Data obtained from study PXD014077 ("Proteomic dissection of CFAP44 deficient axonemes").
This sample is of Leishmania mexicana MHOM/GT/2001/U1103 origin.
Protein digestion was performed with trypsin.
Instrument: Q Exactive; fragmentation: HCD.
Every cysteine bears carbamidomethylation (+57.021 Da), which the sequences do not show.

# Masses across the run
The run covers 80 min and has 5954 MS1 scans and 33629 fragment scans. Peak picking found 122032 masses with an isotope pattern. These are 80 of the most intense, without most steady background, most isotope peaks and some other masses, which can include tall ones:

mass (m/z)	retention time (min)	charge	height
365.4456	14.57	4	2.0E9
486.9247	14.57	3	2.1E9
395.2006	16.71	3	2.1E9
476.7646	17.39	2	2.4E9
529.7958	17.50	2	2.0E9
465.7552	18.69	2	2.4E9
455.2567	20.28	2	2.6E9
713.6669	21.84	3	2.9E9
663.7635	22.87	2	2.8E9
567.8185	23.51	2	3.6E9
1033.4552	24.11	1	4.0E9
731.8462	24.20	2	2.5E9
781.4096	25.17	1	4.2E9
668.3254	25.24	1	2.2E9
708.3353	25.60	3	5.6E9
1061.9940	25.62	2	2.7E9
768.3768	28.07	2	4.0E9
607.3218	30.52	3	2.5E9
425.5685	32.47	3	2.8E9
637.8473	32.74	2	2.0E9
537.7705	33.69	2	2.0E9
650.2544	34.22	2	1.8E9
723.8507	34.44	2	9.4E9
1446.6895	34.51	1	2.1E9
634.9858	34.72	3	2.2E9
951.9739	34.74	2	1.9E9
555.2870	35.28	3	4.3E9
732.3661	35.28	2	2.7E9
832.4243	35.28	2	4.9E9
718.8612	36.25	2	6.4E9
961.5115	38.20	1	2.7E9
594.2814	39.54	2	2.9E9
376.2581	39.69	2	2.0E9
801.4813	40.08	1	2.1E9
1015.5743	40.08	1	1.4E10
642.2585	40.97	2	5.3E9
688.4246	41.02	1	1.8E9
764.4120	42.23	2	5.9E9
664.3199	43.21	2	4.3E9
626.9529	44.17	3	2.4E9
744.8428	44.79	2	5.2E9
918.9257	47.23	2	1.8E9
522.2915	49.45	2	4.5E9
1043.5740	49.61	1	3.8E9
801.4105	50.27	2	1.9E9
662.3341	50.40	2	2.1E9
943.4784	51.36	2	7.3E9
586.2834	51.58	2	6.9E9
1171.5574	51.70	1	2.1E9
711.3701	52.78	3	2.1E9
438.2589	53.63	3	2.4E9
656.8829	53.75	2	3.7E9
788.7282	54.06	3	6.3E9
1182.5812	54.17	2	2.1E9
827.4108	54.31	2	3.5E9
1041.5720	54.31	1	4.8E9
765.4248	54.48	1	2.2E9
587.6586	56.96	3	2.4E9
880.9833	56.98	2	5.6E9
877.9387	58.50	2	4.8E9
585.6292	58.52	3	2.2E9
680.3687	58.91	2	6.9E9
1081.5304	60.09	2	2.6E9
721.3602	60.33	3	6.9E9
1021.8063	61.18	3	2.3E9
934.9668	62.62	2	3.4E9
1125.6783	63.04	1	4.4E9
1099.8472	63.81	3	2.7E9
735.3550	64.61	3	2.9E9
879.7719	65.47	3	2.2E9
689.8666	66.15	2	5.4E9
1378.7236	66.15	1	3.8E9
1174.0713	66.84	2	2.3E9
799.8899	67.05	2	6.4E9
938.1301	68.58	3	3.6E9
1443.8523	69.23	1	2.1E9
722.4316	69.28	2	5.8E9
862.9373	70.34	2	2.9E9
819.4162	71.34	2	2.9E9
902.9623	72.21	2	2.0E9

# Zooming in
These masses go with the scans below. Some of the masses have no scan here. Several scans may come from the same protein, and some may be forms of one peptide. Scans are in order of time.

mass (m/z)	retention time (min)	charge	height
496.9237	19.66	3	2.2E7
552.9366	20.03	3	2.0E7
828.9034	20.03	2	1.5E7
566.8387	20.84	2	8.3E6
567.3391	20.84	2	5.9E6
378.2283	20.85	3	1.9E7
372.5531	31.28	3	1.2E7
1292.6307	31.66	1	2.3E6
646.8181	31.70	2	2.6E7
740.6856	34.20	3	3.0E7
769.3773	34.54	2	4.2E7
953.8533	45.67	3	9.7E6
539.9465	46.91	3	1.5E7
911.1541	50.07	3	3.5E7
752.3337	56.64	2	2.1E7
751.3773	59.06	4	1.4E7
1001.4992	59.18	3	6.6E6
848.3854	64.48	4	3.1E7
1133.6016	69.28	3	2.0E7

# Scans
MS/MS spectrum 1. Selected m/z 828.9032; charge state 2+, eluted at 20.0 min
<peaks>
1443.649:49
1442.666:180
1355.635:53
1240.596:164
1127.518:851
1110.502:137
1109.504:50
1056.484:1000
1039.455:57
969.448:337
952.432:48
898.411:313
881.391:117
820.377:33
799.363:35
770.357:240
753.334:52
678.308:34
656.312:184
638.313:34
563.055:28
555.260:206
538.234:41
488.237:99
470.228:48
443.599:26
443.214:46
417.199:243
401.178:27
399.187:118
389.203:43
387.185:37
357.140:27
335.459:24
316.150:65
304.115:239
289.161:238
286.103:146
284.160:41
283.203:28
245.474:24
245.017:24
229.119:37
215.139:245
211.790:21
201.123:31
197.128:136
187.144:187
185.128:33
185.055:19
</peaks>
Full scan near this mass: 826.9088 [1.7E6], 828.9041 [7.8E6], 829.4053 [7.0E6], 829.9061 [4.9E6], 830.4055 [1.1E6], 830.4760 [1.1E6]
Peak annotations:
289.161 y2
555.260 y4
656.312 y5
770.357 y6
898.411 y7
969.448 y8
1056.484 y9
1127.518 y10
1240.596 y11
1355.635 y12
678.308 y12++
1442.666 y13
215.139 b2
417.199 b4
401.178 y3-NH3
538.234 y4-NH3
753.334 y6-NH3
881.391 y7-NH3
952.432 y8-NH3
1039.455 y9-NH3
1109.504 y10-H2O
1110.502 y10-NH3
197.128 b2-H2O
284.160 b3-H2O
399.187 b4-H2O
187.144 a2
389.203 a4
820.377 precursor-NH3++
185.128 internal-LA
201.123 internal-DL-CO
229.119 internal-DL
286.103 internal-TSD-H2O
304.115 internal-TSD
316.150 internal-SDL
387.185 internal-SDLA
Shortlist:
* LTSDLASAQNTHENR - 0.99
Source protein: Cilia- and flagella-associated protein 206 (LMXM_17_0150, E9AQZ0)

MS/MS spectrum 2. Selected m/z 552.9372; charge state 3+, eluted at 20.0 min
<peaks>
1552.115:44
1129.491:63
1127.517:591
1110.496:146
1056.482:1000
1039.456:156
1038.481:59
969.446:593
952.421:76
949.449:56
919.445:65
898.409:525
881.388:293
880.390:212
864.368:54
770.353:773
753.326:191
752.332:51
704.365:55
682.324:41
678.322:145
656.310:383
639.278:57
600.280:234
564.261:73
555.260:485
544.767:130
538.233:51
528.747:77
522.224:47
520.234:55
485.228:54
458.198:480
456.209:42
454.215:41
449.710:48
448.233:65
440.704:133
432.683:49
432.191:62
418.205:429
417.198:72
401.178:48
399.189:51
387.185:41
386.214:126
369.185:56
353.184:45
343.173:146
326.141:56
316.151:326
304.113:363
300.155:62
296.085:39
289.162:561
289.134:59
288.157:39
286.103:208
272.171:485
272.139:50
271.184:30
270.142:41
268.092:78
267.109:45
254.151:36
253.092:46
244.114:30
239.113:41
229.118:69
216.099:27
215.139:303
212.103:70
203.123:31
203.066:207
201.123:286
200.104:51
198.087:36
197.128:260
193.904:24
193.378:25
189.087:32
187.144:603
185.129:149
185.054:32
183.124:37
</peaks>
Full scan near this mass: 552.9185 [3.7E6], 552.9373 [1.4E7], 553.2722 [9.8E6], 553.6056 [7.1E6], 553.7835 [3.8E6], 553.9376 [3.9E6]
The same neutral mass as scan 1, at another charge and at about the same time. The peaks in common include scan 1's y4, y5, y6, y7, y8, y9, y10 and y12++.
Peak annotations:
289.162 y2
418.205 y3
555.260 y4
656.310 y5
770.353 y6
898.409 y7
449.710 y7++
969.446 y8
485.228 y8++
1056.482 y9
528.747 y9++
1127.517 y10
564.261 y10++
678.322 y12++
215.139 b2
417.198 b4
272.139 y2-NH3
401.178 y3-NH3
538.233 y4-NH3
639.278 y5-NH3
753.326 y6-NH3
881.388 y7-NH3
440.704 y7-H2O++
952.421 y8-NH3
1038.481 y9-H2O
1039.456 y9-NH3
520.234 y9-NH3++
1110.496 y10-NH3
197.128 b2-H2O
399.189 b4-H2O
187.144 a2
185.054 internal-SD-H2O
185.129 internal-LA
189.087 internal-TS
198.087 internal-NT-H2O
200.104 internal-AQ
201.123 internal-DL-CO
203.066 internal-SD
216.099 internal-NT
229.118 internal-DL
239.113 internal-TH
267.109 internal-HE
286.103 internal-TSD-H2O
300.155 internal-DLA
304.113 internal-TSD
316.151 internal-SDL
387.185 internal-SDLA
Shortlist:
* LTSDLASAQNTHENR - 0.99
Source protein: Cilia- and flagella-associated protein 206 (LMXM_17_0150, E9AQZ0)

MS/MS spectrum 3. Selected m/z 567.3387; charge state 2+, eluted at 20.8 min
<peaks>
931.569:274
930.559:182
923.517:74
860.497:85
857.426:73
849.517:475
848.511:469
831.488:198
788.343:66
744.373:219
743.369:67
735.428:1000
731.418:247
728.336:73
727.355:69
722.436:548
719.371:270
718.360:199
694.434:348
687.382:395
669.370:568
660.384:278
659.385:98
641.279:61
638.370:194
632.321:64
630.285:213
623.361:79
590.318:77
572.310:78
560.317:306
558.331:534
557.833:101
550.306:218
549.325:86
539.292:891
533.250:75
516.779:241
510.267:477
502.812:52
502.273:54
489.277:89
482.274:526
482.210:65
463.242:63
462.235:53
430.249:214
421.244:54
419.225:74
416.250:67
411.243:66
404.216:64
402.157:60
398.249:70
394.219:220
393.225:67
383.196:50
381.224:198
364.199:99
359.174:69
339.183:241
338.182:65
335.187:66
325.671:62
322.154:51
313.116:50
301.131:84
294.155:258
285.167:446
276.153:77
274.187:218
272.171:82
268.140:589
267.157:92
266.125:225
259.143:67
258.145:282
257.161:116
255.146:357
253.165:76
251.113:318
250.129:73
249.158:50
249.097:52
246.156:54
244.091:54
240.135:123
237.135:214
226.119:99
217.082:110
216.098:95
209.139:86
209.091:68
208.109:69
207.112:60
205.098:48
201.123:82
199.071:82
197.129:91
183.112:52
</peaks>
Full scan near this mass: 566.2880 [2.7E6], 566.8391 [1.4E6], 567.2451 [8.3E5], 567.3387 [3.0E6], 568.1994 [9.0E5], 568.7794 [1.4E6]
Peak annotations:
274.187 y2
411.243 y3
638.370 y6
735.428 y7
848.511 y8
502.812 y9++
285.167 b2
398.249 b3
623.361 b6
722.436 b7
430.249 b8++
257.161 y2-NH3
394.219 y3-NH3
550.306 y5-NH3
831.488 y8-NH3
416.250 y8-NH3++
267.157 b2-H2O
268.140 b2-NH3
381.224 b3-NH3
549.325 b5-NH3
421.244 b8-H2O++
694.434 a7
557.833 precursor-H2O++
558.331 precursor-NH3++
226.119 internal-PAG
294.155 internal-GVH
393.225 internal-GVHV
849.517 y8 M+1
Shortlist:
* QRLPAGVHVR via the M+1 peak - 0.99
Source protein: Cilia- and flagella-associated protein 206 (LMXM_17_0150, E9AQZ0)

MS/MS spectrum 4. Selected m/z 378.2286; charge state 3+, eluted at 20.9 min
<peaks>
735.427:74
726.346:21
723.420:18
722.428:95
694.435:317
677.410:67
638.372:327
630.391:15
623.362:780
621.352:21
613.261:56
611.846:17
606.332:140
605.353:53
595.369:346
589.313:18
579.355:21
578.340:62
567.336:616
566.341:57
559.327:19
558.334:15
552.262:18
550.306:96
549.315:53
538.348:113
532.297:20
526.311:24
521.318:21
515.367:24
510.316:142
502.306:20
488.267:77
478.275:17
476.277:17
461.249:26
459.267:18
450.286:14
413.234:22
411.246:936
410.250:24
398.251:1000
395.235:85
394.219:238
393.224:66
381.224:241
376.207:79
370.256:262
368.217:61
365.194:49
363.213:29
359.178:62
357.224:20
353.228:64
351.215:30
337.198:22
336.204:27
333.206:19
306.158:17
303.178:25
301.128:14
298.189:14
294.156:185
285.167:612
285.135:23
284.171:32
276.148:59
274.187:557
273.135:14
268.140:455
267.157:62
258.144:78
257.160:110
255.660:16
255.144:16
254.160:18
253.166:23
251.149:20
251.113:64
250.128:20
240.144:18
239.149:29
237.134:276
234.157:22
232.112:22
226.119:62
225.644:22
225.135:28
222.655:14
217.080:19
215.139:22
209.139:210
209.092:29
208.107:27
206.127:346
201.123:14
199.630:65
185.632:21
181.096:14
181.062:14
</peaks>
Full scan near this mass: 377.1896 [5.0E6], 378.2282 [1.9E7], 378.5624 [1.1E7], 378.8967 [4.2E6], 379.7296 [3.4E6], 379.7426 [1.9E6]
Peak annotations:
274.187 y2
411.246 y3
206.127 y3++
510.316 y4
255.660 y4++
567.336 y5
284.171 y5++
638.372 y6
735.427 y7
368.217 y7++
285.167 b2
398.251 b3
199.630 b3++
566.341 b5
623.362 b6
722.428 b7
257.160 y2-NH3
394.219 y3-NH3
550.306 y5-NH3
621.352 y6-NH3
267.157 b2-H2O
268.140 b2-NH3
381.224 b3-NH3
478.275 b4-NH3
239.149 b4-H2O++
549.315 b5-NH3
605.353 b6-H2O
606.332 b6-NH3
303.178 b6-H2O++
370.256 a3
538.348 a5
595.369 a6
694.435 a7
209.139 internal-VH-CO
226.119 internal-PAG
237.134 internal-VH
294.156 internal-GVH
336.204 internal-VHV
365.194 internal-AGVH
393.224 internal-GVHV
Shortlist:
* QRLPAGVHVR - 0.99
Source protein: Cilia- and flagella-associated protein 206 (LMXM_17_0150, E9AQZ0)

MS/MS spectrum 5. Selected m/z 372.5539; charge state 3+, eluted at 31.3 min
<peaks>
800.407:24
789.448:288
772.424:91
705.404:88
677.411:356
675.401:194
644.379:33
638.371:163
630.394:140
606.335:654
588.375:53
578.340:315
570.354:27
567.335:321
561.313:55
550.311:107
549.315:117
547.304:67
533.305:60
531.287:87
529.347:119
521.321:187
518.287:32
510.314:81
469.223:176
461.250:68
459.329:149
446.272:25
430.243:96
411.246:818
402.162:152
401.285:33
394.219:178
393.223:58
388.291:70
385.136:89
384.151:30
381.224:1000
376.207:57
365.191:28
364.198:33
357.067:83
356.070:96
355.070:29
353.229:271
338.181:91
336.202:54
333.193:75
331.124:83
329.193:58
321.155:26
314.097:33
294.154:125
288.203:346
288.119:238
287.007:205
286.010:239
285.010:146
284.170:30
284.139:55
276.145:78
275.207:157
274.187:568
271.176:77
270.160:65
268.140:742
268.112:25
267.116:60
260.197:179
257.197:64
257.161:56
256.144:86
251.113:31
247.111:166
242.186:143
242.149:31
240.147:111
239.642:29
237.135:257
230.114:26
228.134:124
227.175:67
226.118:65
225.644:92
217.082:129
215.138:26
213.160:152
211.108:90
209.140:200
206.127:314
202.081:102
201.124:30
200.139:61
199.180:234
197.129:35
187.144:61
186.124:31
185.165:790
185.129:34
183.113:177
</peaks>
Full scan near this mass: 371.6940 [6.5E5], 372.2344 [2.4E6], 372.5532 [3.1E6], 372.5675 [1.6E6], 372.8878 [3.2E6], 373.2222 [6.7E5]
Compared with scan 4, the neutral mass is about 17.02 Da lighter. Recurring here: that scan's y2, y3, y3++, y4, y5, y5++ and y6. Shifted by that mass: that scan's b2 to 268.140, b3 to 381.224, b5 to 549.315, b6 to 606.335, b7 to 705.404.
Peak annotations:
274.187 y2
411.246 y3
206.127 y3++
510.314 y4
567.335 y5
284.170 y5++
638.371 y6
268.140 b2
381.224 b3
239.642 b4++
549.315 b5
606.335 b6
705.404 b7
257.161 y2-NH3
394.219 y3-NH3
550.311 y5-NH3
251.113 b2-NH3
364.198 b3-NH3
461.250 b4-NH3
240.147 a2
353.229 a3
521.321 a5
578.340 a6
677.411 a7
226.118 internal-PAG
228.134 internal-AGV
294.154 internal-GVH
336.202 internal-VHV
365.191 internal-AGVH
393.223 internal-GVHV
561.313 internal-PAGVHV
Shortlist:
* [Gln->pyro-Glu]-QRLPAGVHVR - 0.99
Source protein: Cilia- and flagella-associated protein 206 (LMXM_17_0150, E9AQZ0)

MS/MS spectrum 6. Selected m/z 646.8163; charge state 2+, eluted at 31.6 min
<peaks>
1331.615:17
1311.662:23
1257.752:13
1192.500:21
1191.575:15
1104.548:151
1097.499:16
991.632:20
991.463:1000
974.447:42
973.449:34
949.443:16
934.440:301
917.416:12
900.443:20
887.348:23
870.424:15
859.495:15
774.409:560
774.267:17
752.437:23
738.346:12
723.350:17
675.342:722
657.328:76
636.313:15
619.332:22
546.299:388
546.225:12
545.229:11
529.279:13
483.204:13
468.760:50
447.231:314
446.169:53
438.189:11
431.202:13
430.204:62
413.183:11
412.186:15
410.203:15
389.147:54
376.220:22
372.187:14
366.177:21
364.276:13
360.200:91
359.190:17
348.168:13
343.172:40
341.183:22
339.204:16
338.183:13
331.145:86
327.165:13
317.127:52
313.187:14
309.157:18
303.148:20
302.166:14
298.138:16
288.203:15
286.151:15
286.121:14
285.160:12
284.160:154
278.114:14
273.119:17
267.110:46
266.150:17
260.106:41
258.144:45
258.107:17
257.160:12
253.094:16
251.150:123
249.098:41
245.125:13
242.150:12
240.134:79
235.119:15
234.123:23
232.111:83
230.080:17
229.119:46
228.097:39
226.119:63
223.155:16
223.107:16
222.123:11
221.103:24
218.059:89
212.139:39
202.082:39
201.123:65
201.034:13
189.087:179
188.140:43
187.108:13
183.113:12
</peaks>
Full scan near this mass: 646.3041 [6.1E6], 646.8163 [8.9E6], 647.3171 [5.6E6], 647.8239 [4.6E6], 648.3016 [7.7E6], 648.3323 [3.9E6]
Peak annotations:
360.200 y4
447.231 y5
546.299 y6
675.342 y7
774.409 y8
934.440 y9
991.463 y10
1104.548 y11
1191.575 y12
189.087 b2
359.190 b4
286.151 y3-NH3
343.172 y4-NH3
430.204 y5-NH3
657.328 y7-H2O
917.416 y9-NH3
973.449 y10-H2O
284.160 b3-H2O
341.183 b4-H2O
183.113 internal-SL-H2O
187.108 internal-VS
201.123 internal-SL
202.082 internal-SGG
218.059 internal-GC
229.119 internal-VE
232.111 internal-CV-CO
240.134 internal-SLG-H2O
258.144 internal-SLG
260.106 internal-CV
273.119 internal-SGGA
317.127 internal-GCV
331.145 internal-LGC
389.147 internal-CVE
446.169 internal-GCVE
974.447 y10-H2O M+1
Shortlist:
* TSLGCVEVSGGAR - 0.99
Source protein: Cilia- and flagella-associated protein 206 (LMXM_17_0150, E9AQZ0)

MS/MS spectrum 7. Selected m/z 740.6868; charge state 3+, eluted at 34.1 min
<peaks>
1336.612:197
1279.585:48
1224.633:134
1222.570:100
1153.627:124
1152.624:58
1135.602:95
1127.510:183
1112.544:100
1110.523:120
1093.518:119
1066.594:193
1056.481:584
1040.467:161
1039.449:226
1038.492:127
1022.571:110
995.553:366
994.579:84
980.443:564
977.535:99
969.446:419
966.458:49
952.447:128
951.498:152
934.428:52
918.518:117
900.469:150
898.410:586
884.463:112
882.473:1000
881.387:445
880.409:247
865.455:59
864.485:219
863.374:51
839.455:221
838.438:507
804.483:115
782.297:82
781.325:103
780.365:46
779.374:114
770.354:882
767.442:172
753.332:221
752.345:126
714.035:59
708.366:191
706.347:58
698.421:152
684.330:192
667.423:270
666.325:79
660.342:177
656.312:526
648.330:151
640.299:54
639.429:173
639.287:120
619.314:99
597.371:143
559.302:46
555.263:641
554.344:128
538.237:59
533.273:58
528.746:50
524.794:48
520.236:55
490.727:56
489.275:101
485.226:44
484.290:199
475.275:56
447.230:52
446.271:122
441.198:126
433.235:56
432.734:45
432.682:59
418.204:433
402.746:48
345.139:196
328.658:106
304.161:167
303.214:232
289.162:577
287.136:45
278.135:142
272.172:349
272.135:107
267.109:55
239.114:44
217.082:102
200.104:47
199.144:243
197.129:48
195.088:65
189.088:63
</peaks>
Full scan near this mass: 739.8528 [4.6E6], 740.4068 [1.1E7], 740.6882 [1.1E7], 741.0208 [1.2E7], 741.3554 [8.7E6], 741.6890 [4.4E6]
Relative to scan 1, the neutral mass is about 563.25 Da heavier. Recurring here: scan 1's y2, y4, y5, y6, y7, y8, y9 and y10. Moved by the same mass: that scan's b4 to 980.443 (b8 here).
Peak annotations:
289.162 y2
418.204 y3
555.263 y4
278.135 y4++
656.312 y5
328.658 y5++
770.354 y6
898.410 y7
969.446 y8
485.226 y8++
1056.481 y9
528.746 y9++
1127.510 y10
199.144 b2
484.290 b4
597.371 b5
698.421 b6
980.443 b8
490.727 b8++
1093.518 b9
966.458 b17++
272.135 y2-NH3
538.237 y4-NH3
639.287 y5-NH3
752.345 y6-H2O
753.332 y6-NH3
880.409 y7-H2O
881.387 y7-NH3
441.198 y7-NH3++
1039.449 y9-NH3
520.236 y9-NH3++
767.442 b7-H3PO4
882.473 b8-H3PO4
995.553 b9-H3PO4
1066.594 b10-H3PO4
1153.627 b11-H3PO4
952.447 a8
1110.523 precursor++
200.104 internal-AQ
239.114 internal-TH
267.109 internal-HE
287.136 internal-SAQ
Shortlist:
* VVERLTS[Phospho]DLASAQNTHENR - 0.90
* VVERLT[Phospho]SDLASAQNTHENR - 0.05
The fragments leave the site open.
Source protein: Cilia- and flagella-associated protein 206 (LMXM_17_0150, E9AQZ0)

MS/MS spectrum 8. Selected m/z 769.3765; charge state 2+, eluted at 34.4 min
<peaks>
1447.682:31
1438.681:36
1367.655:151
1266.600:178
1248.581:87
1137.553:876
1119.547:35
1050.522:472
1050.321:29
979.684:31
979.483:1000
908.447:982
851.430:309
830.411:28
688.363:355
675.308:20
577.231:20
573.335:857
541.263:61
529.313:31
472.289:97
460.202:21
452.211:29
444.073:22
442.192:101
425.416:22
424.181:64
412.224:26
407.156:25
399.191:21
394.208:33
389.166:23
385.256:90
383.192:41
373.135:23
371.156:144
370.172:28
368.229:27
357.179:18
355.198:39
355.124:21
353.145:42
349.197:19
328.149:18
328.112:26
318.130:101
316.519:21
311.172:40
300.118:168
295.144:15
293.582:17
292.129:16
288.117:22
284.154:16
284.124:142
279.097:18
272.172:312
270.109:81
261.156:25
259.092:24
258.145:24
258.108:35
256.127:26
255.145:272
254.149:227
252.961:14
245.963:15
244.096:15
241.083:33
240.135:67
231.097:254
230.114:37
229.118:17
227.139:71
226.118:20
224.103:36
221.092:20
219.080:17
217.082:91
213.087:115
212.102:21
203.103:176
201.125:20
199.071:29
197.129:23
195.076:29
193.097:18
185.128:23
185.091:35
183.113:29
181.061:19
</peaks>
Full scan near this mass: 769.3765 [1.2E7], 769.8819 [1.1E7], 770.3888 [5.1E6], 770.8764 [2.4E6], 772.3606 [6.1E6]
Peak annotations:
272.172 y2
385.256 y3
472.289 y4
573.335 y5
688.363 y6
851.430 y7
908.447 y8
979.483 y9
1050.522 y10
1137.553 y11
1367.655 y13
1438.681 y14
255.145 y2-NH3
368.229 y3-NH3
1119.547 y11-H2O
254.149 b3-H2O
383.192 b4-H2O
541.263 b6-H2O
1248.581 b13-H2O
183.113 internal-SL-H2O
193.097 internal-GY-CO
199.071 internal-ES-H2O
201.125 internal-SL
203.103 internal-TE-CO
212.102 internal-SAA-H2O
213.087 internal-TE-H2O
217.082 internal-ES
221.092 internal-GY
230.114 internal-SAA
231.097 internal-TE
270.109 internal-ESA-H2O
279.097 internal-YD
288.117 internal-ESA
292.129 internal-AGY
300.118 internal-TES-H2O
318.130 internal-TES
389.166 internal-ATES
407.156 internal-AGYD
Shortlist:
* VATESAAGYDTSLPR - 0.99
Source protein: Cilia- and flagella-associated protein 206 (LMXM_17_0150, E9AQZ0)

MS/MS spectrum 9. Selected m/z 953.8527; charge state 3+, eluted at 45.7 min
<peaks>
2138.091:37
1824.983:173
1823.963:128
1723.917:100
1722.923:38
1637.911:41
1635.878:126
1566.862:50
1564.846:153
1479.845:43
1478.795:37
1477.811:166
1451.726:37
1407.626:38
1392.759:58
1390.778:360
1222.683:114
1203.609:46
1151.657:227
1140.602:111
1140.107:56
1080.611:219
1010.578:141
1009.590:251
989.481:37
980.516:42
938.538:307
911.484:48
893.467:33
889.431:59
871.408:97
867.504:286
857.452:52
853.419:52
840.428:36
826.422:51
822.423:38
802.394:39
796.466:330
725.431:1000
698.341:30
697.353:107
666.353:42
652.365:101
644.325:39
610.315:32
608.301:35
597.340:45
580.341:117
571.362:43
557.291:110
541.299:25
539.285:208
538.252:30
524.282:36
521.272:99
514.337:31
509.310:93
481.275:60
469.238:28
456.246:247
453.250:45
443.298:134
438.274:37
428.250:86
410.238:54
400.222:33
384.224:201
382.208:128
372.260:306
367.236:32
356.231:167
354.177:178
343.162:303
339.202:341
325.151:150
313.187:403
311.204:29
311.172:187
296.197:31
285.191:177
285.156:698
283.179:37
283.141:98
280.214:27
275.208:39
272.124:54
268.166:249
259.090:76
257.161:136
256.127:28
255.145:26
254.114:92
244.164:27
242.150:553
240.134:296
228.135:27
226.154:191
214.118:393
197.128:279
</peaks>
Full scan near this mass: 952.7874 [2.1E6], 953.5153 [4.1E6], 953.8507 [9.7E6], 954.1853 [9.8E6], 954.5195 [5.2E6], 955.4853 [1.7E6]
Peak annotations:
275.208 y2
372.260 y3
443.298 y4
514.337 y5
571.362 y6
725.431 y8
796.466 y9
867.504 y10
938.538 y11
1009.590 y12
1080.611 y13
1151.657 y14
1222.683 y15
1390.778 y17
1477.811 y18
1564.846 y19
1635.878 y20
1722.923 y21
1823.963 y22
1140.107 y27++
242.150 b3
313.187 b4
384.224 b5
481.275 b6
580.341 b7
285.191 a4
356.231 a5
197.128 internal-PV
214.118 internal-AAA
226.154 internal-PK
240.134 internal-AAP
254.114 internal-PSS-H2O
256.127 internal-SPA
268.166 internal-APV
272.124 internal-PSS
283.141 internal-APGG
285.156 internal-AAAA
311.172 internal-AAAP
339.202 internal-AAPV
343.162 internal-PSSA
354.177 internal-PGGAA
382.208 internal-PAAAA
456.246 internal-PSSAI
539.285 internal-PVPSSA
557.291 internal-PSSAIT
1140.602 y27++ M+1
1723.917 y21 M+1
Shortlist:
* VAAAAPVPSSAITSASSPAAAAAAAAPGGAAPKK via the M+1 peak - 0.99
Source protein: Cilia- and flagella-associated protein 206 (LMXM_17_0150, E9AQZ0)

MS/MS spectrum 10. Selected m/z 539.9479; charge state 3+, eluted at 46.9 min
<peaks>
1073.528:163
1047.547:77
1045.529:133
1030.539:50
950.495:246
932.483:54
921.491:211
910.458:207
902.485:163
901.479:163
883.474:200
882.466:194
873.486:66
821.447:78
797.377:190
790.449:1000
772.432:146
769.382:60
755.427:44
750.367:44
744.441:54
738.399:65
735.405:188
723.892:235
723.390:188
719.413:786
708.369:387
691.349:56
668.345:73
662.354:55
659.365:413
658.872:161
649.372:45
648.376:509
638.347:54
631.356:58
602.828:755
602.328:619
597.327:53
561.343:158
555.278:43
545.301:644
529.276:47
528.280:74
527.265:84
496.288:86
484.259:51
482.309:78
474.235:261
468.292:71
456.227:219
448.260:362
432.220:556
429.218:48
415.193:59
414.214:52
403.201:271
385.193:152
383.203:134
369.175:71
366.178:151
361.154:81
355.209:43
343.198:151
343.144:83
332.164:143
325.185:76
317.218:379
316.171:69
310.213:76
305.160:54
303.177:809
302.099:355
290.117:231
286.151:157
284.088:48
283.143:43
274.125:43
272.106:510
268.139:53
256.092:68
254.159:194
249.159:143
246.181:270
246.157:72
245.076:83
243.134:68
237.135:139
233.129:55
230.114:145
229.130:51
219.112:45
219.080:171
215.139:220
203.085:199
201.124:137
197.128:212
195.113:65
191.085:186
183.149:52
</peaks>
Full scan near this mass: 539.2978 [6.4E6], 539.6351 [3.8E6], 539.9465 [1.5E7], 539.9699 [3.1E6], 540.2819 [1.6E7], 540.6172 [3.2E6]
Peak annotations:
246.157 y2
303.177 y3
432.220 y4
545.301 y5
708.369 y6
821.447 y7
950.495 y8
602.328 y10++
658.872 y11++
723.390 y12++
302.099 b3
668.345 b6
797.377 b7
910.458 b8
1073.528 b9
229.130 y2-NH3
286.151 y3-NH3
414.214 y4-H2O
415.193 y4-NH3
528.280 y5-NH3
691.349 y6-NH3
932.483 y8-H2O
284.088 b3-H2O
769.382 a7
882.466 a8
1045.529 a9
383.203 internal-PRE
496.288 internal-ELPR
772.432 internal-PRELYL
602.828 y10++ M+1
723.892 y12++ M+1
883.474 a8 M+1
Shortlist:
* GDELPRELYLEGAR - 0.99
Source protein: Cilia- and flagella-associated protein 206 (LMXM_17_0150, E9AQZ0)

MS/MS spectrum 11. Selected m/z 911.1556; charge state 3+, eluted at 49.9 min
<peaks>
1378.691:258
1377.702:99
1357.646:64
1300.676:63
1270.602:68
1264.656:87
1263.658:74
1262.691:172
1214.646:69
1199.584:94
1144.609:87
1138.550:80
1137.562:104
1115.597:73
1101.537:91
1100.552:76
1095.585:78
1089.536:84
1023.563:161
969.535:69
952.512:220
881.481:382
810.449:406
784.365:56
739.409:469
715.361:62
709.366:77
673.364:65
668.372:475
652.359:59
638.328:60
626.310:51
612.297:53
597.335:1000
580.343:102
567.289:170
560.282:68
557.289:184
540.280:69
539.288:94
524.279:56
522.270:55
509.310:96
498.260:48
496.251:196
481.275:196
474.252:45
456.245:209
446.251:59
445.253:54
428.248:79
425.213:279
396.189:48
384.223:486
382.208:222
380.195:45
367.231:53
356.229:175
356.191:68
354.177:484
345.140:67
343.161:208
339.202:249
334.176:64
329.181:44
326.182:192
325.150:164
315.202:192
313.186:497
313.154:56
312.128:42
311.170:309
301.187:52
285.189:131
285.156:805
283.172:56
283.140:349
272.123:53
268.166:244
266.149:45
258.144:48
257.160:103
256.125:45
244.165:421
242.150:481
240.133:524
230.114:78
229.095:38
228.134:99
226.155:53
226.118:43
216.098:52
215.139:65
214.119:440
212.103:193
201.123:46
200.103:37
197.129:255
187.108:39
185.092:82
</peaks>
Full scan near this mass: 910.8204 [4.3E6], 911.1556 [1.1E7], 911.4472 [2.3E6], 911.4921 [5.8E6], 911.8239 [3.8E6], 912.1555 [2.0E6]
Peak annotations:
244.165 y2
315.202 y3
597.335 y7
668.372 y8
739.409 y9
810.449 y10
881.481 y11
952.512 y12
1023.563 y13
1262.691 y16
242.150 b3
313.186 b4
384.223 b5
481.275 b6
580.343 b7
226.155 y2-H2O
539.288 y14-NH3++
356.229 a5
200.103 internal-GAA
212.103 internal-PGG
214.119 internal-AAA
226.118 internal-APG
240.133 internal-AAP
268.166 internal-APV
272.123 internal-PSS
283.140 internal-APGG
285.156 internal-AAAA
311.170 internal-AAAP
339.202 internal-AAPV
343.161 internal-PSSA
354.177 internal-PGGAA
382.208 internal-PAAAA
456.245 internal-PSSAI
557.289 internal-PSSAIT
Shortlist:
* VAAAAPVPSSAITSASSPAAAAAAAAPGGAAPK via the M+1 peak - 0.90
Source protein: Cilia- and flagella-associated protein 206 (LMXM_17_0150, E9AQZ0)

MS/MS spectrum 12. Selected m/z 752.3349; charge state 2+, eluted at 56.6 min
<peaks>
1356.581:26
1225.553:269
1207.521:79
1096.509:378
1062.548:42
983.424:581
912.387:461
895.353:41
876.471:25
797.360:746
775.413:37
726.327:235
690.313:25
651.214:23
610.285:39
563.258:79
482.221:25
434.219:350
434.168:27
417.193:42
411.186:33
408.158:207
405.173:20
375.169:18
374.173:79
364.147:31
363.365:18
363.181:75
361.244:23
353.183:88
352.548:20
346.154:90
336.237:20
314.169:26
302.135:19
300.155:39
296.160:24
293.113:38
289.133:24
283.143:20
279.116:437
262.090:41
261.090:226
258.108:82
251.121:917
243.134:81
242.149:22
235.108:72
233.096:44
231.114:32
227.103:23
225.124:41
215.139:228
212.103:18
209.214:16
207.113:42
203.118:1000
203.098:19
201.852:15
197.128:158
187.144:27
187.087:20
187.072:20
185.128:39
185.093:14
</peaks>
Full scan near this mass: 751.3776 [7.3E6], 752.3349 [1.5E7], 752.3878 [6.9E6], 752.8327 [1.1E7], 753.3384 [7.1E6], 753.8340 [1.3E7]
Peak annotations:
363.181 y3
434.219 y4
563.258 y5
726.327 y6
797.360 y7
912.387 y8
983.424 y9
1096.509 y10
1225.553 y11
1356.581 y12
279.116 b2
408.158 b3
289.133 y2-NH3
346.154 y3-NH3
417.193 y4-NH3
895.353 y8-NH3
251.121 a2
185.128 internal-LA
187.072 internal-AD
207.113 internal-AY-CO
215.139 internal-EL-CO
225.124 internal-EL-H2O
233.096 internal-ME-CO
235.108 internal-AY
243.134 internal-EL
258.108 internal-ADA
261.090 internal-ME
293.113 internal-YE
296.160 internal-ELA-H2O
300.155 internal-LAD
314.169 internal-ELA
374.173 internal-MEL
Shortlist:
* FMELADAYEAGMR - 0.99
Source protein: Cilia- and flagella-associated protein 206 (LMXM_17_0150, E9AQZ0)

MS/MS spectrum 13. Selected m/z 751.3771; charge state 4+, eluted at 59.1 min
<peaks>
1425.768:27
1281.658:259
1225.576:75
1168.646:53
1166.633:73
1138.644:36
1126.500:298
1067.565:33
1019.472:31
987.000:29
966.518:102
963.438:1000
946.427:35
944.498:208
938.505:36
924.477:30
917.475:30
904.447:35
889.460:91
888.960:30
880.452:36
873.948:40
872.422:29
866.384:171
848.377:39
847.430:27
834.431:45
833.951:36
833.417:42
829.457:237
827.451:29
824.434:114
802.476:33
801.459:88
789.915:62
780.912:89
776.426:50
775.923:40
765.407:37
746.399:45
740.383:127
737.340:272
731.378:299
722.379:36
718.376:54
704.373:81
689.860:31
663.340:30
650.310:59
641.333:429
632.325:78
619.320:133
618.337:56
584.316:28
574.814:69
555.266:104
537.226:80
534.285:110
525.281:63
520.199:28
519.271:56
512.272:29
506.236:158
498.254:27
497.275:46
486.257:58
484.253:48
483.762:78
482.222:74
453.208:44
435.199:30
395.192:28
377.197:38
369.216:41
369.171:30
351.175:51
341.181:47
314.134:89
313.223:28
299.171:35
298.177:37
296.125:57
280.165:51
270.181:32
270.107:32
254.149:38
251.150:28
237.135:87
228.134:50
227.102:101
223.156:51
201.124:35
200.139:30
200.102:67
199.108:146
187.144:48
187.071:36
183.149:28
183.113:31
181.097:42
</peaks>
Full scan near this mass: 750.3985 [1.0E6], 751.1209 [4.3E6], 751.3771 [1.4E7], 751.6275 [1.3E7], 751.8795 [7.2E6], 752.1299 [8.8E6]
Peak annotations:
377.197 y3
537.226 y4
650.310 y5
737.340 y6
369.171 y6++
866.384 y7
963.438 y8
482.222 y8++
1126.500 y9
1225.576 y10
506.236 b4
619.320 b5
829.457 b7
966.518 b8
483.762 b8++
1067.565 b9
534.285 b9++
1166.633 b10
1281.658 b11
641.333 b11++
689.860 b12++
740.383 b13++
789.915 b14++
889.460 b16++
520.199 y4-NH3
848.377 y7-H2O
525.281 b9-H2O++
574.814 b10-H2O++
632.325 b11-H2O++
731.378 b13-H2O++
780.912 b14-H2O++
880.452 b16-H2O++
801.459 a7
181.097 internal-PT-H2O
183.113 internal-TV-H2O
187.071 internal-AD
199.108 internal-PT
200.102 internal-AQ
200.139 internal-QV-CO
201.124 internal-TV
223.156 internal-LH-CO
227.102 internal-PE
228.134 internal-QV
251.150 internal-LH
280.165 internal-PTV-H2O
296.125 internal-DPT-H2O
298.177 internal-PTV
299.171 internal-VAQ
314.134 internal-DPT
369.216 internal-PTVA
453.208 internal-HTVD
497.275 internal-PTVAQ
Shortlist:
* YRADLPLHTVDPTVAQVYPESLCAMR - 0.99
Source protein: Cilia- and flagella-associated protein 206 (LMXM_17_0150, E9AQZ0)

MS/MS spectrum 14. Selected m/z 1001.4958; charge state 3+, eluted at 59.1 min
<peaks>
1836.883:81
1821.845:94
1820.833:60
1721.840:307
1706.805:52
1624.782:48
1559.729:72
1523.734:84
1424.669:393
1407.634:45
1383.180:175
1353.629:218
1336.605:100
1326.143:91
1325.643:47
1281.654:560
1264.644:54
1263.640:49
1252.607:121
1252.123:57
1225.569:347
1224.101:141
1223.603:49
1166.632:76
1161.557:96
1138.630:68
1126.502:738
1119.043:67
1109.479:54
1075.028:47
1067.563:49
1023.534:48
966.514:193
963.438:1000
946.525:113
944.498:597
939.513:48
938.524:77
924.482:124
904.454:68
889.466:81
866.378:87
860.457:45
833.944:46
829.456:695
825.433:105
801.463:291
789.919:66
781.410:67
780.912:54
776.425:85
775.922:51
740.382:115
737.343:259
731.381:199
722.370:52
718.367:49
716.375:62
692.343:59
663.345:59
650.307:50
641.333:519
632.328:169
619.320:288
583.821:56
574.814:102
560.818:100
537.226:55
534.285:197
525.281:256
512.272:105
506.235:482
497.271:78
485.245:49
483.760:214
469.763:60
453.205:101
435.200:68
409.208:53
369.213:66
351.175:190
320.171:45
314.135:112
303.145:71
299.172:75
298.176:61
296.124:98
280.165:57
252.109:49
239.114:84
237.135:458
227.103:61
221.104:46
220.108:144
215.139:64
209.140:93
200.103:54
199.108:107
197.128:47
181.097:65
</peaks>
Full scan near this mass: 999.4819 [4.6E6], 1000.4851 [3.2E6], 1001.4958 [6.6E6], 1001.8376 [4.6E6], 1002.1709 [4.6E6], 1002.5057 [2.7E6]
Same neutral mass as scan 13, at another charge and at about the same time. Recurring here: scan 13's b16++, y4, y5, y6, y7, y8, y9 and y10.
Peak annotations:
537.226 y4
650.307 y5
737.343 y6
866.378 y7
963.438 y8
1126.502 y9
1225.569 y10
1353.629 y11
1424.669 y12
1523.734 y13
1624.782 y14
1721.840 y15
320.171 b2
506.235 b4
619.320 b5
716.375 b6
829.456 b7
966.514 b8
483.760 b8++
1067.563 b9
534.285 b9++
1166.632 b10
583.821 b10++
1281.654 b11
641.333 b11++
740.382 b13++
789.919 b14++
825.433 b15++
889.466 b16++
1109.479 y9-NH3
1336.605 y11-NH3
1407.634 y12-NH3
303.145 b2-NH3
525.281 b9-H2O++
574.814 b10-H2O++
1263.640 b11-H2O
632.328 b11-H2O++
731.381 b13-H2O++
780.912 b14-H2O++
781.410 b14-NH3++
801.463 a7
938.524 a8
1138.630 a10
181.097 internal-PT-H2O
199.108 internal-PT
200.103 internal-AQ
221.104 internal-HT-H2O
227.103 internal-PE
239.114 internal-HT
280.165 internal-PTV-H2O
296.124 internal-DPT-H2O
298.176 internal-PTV
299.172 internal-VAQ
314.135 internal-DPT
369.213 internal-PTVA
497.271 internal-PTVAQ
663.345 internal-PLHTVD
1264.644 b11-H2O M+1
Shortlist:
* YRADLPLHTVDPTVAQVYPESLCAMR - 0.90
Source protein: Cilia- and flagella-associated protein 206 (LMXM_17_0150, E9AQZ0)

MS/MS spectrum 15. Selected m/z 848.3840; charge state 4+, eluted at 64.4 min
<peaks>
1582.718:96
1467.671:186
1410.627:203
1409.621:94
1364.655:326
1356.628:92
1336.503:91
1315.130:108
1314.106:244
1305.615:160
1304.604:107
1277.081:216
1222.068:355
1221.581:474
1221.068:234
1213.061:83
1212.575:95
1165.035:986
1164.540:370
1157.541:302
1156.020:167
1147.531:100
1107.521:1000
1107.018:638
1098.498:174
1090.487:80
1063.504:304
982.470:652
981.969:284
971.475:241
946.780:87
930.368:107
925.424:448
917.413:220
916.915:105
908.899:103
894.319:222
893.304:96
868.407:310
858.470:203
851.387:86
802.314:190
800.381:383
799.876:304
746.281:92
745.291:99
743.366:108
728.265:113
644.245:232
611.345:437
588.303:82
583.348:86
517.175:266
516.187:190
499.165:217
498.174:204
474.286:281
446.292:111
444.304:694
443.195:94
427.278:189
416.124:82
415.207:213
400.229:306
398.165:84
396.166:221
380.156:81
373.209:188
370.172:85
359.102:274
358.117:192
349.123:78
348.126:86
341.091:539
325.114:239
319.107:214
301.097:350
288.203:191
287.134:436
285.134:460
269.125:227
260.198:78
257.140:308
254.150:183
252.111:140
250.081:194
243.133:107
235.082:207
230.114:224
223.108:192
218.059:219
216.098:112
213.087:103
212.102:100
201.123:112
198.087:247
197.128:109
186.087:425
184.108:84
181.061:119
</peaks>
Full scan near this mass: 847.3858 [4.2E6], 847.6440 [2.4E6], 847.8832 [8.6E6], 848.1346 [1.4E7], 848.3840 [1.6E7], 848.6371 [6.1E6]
Peak annotations:
444.304 y3
373.209 y5++
799.876 y11++
868.407 y12++
925.424 y13++
981.969 y14++
1063.504 y15++
1107.018 y16++
1164.540 y17++
1221.068 y18++
216.098 b2
427.278 y3-NH3
971.475 y7-NH3
1157.541 y8-NH3
1304.604 y9-NH3
1467.671 y10-NH3
916.915 y13-NH3++
1098.498 y16-NH3++
1156.020 y17-NH3++
198.087 b2-H2O
358.117 b3-H2O
359.102 b3-NH3
416.124 b4-NH3
516.187 b5-H2O
517.175 b5-NH3
644.245 b6-H2O
745.291 b7-H2O
746.281 b7-NH3
802.314 b8-H2O
930.368 b9-H2O
269.125 internal-GTQ-H2O
287.134 internal-GTQ
301.097 internal-CGT-H2O
319.107 internal-CGT
800.381 y11++ M+1
917.413 y13-NH3++ M+1
982.470 y14++ M+1
1107.521 y16++ M+1
1165.035 y17++ M+1
1305.615 y9-NH3 M+1
Shortlist:
* QSCGTQTGQIDSYINHNYFWNEWDLRR via the M+2 peak - 0.45
* QSCGTQTGQ[Deamidated]IDSYINHNYFWNEWDLRR via the M+1 peak - 0.40
A deamidated peptide is hard to tell from a heavier isotope of the unmodified one.
Source protein: Cilia- and flagella-associated protein 206 (LMXM_17_0150, E9AQZ0)

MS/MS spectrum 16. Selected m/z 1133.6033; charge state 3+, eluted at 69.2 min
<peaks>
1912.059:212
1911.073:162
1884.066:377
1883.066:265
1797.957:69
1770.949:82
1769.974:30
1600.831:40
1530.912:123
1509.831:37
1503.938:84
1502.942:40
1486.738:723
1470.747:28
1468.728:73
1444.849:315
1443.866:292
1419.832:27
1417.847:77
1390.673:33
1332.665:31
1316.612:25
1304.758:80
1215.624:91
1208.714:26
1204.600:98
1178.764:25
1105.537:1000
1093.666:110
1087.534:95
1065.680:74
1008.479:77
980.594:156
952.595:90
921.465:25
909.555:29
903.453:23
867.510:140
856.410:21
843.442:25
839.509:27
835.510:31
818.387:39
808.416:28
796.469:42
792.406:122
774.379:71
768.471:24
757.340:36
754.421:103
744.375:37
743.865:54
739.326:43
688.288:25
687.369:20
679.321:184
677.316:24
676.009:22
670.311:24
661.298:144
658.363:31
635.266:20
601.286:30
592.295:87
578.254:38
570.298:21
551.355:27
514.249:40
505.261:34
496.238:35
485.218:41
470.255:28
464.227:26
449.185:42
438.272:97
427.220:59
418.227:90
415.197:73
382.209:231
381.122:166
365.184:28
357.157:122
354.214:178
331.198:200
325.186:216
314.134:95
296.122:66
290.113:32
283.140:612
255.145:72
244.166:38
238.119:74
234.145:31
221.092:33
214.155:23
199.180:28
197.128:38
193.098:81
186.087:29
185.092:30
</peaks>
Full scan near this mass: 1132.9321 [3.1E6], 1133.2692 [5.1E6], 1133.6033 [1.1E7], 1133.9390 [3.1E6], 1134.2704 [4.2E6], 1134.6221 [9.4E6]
Peak annotations:
234.145 y2
331.198 y3
418.227 y4
505.261 y5
592.295 y6
679.321 y7
792.406 y8
921.465 y9
1008.479 y10
1105.537 y11
1204.600 y12
1332.665 y13
1486.738 y15
743.865 y15++
221.092 b2
381.122 b3
818.387 b7
1215.624 b11
1797.957 b17
1911.073 b18
903.453 y9-H2O
496.238 y10-NH3++
1087.534 y11-H2O
1468.728 y15-H2O
688.288 b6-NH3
193.098 a2
1769.974 a17
1883.066 a18
283.140 internal-PGQ
296.122 internal-PSE-H2O
314.134 internal-PSE
325.186 internal-PVQ
357.157 internal-CPV
382.209 internal-PGQV
427.220 internal-PSEL
438.272 internal-PVQL
485.218 internal-CPVQ
514.249 internal-PSELS
551.355 internal-PVQLL
601.286 internal-PSELSS
1884.066 a18 M+1
Shortlist:
* GYCPVQLLAGRPTTGLLIPGQVPSELSSSSPSK via the M+2 peak - 0.99
Source protein: Cilia- and flagella-associated protein 206 (LMXM_17_0150, E9AQZ0)

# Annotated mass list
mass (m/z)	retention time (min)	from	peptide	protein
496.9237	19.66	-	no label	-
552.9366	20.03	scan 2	LTSDLASAQNTHENR	Cilia- and flagella-associated protein 206 (E9AQZ0)
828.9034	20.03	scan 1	LTSDLASAQNTHENR	Cilia- and flagella-associated protein 206 (E9AQZ0)
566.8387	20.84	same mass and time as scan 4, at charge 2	QRLPAGVHVR	Cilia- and flagella-associated protein 206 (E9AQZ0)
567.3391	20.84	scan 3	QRLPAGVHVR via the M+1 peak	Cilia- and flagella-associated protein 206 (E9AQZ0)
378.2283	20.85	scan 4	QRLPAGVHVR	Cilia- and flagella-associated protein 206 (E9AQZ0)
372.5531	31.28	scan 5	[Gln->pyro-Glu]-QRLPAGVHVR	Cilia- and flagella-associated protein 206 (E9AQZ0)
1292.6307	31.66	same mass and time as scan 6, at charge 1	TSLGCVEVSGGAR	Cilia- and flagella-associated protein 206 (E9AQZ0)
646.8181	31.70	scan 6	TSLGCVEVSGGAR	Cilia- and flagella-associated protein 206 (E9AQZ0)
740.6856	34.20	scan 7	VVERLTS[Phospho]DLASAQNTHENR (site uncertain)	Cilia- and flagella-associated protein 206 (E9AQZ0)
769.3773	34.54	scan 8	VATESAAGYDTSLPR	Cilia- and flagella-associated protein 206 (E9AQZ0)
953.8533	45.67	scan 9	VAAAAPVPSSAITSASSPAAAAAAAAPGGAAPKK via the M+1 peak	Cilia- and flagella-associated protein 206 (E9AQZ0)
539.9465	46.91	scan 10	GDELPRELYLEGAR	Cilia- and flagella-associated protein 206 (E9AQZ0)
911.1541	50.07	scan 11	VAAAAPVPSSAITSASSPAAAAAAAAPGGAAPK via the M+1 peak	Cilia- and flagella-associated protein 206 (E9AQZ0)
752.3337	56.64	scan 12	FMELADAYEAGMR	Cilia- and flagella-associated protein 206 (E9AQZ0)
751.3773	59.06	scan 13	YRADLPLHTVDPTVAQVYPESLCAMR	Cilia- and flagella-associated protein 206 (E9AQZ0)
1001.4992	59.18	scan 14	YRADLPLHTVDPTVAQVYPESLCAMR	Cilia- and flagella-associated protein 206 (E9AQZ0)
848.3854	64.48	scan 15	QSCGTQTGQIDSYINHNYFWNEWDLRR via the M+2 peak (uncertain)	Cilia- and flagella-associated protein 206 (E9AQZ0)
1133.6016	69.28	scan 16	GYCPVQLLAGRPTTGLLIPGQVPSELSSSSPSK via the M+2 peak	Cilia- and flagella-associated protein 206 (E9AQZ0)

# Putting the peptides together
- Scans 1, 2, 3, 4, 5, 6, 7, 8, 9, 10, 11, 12, 13, 14, 15 and 16: 12 peptides of Cilia- and flagella-associated protein 206 (LMXM_17_0150, E9AQZ0). These scans cover residues 6-39, 45-57, 71-85, 124-205 and 255-314 of its 390 residues.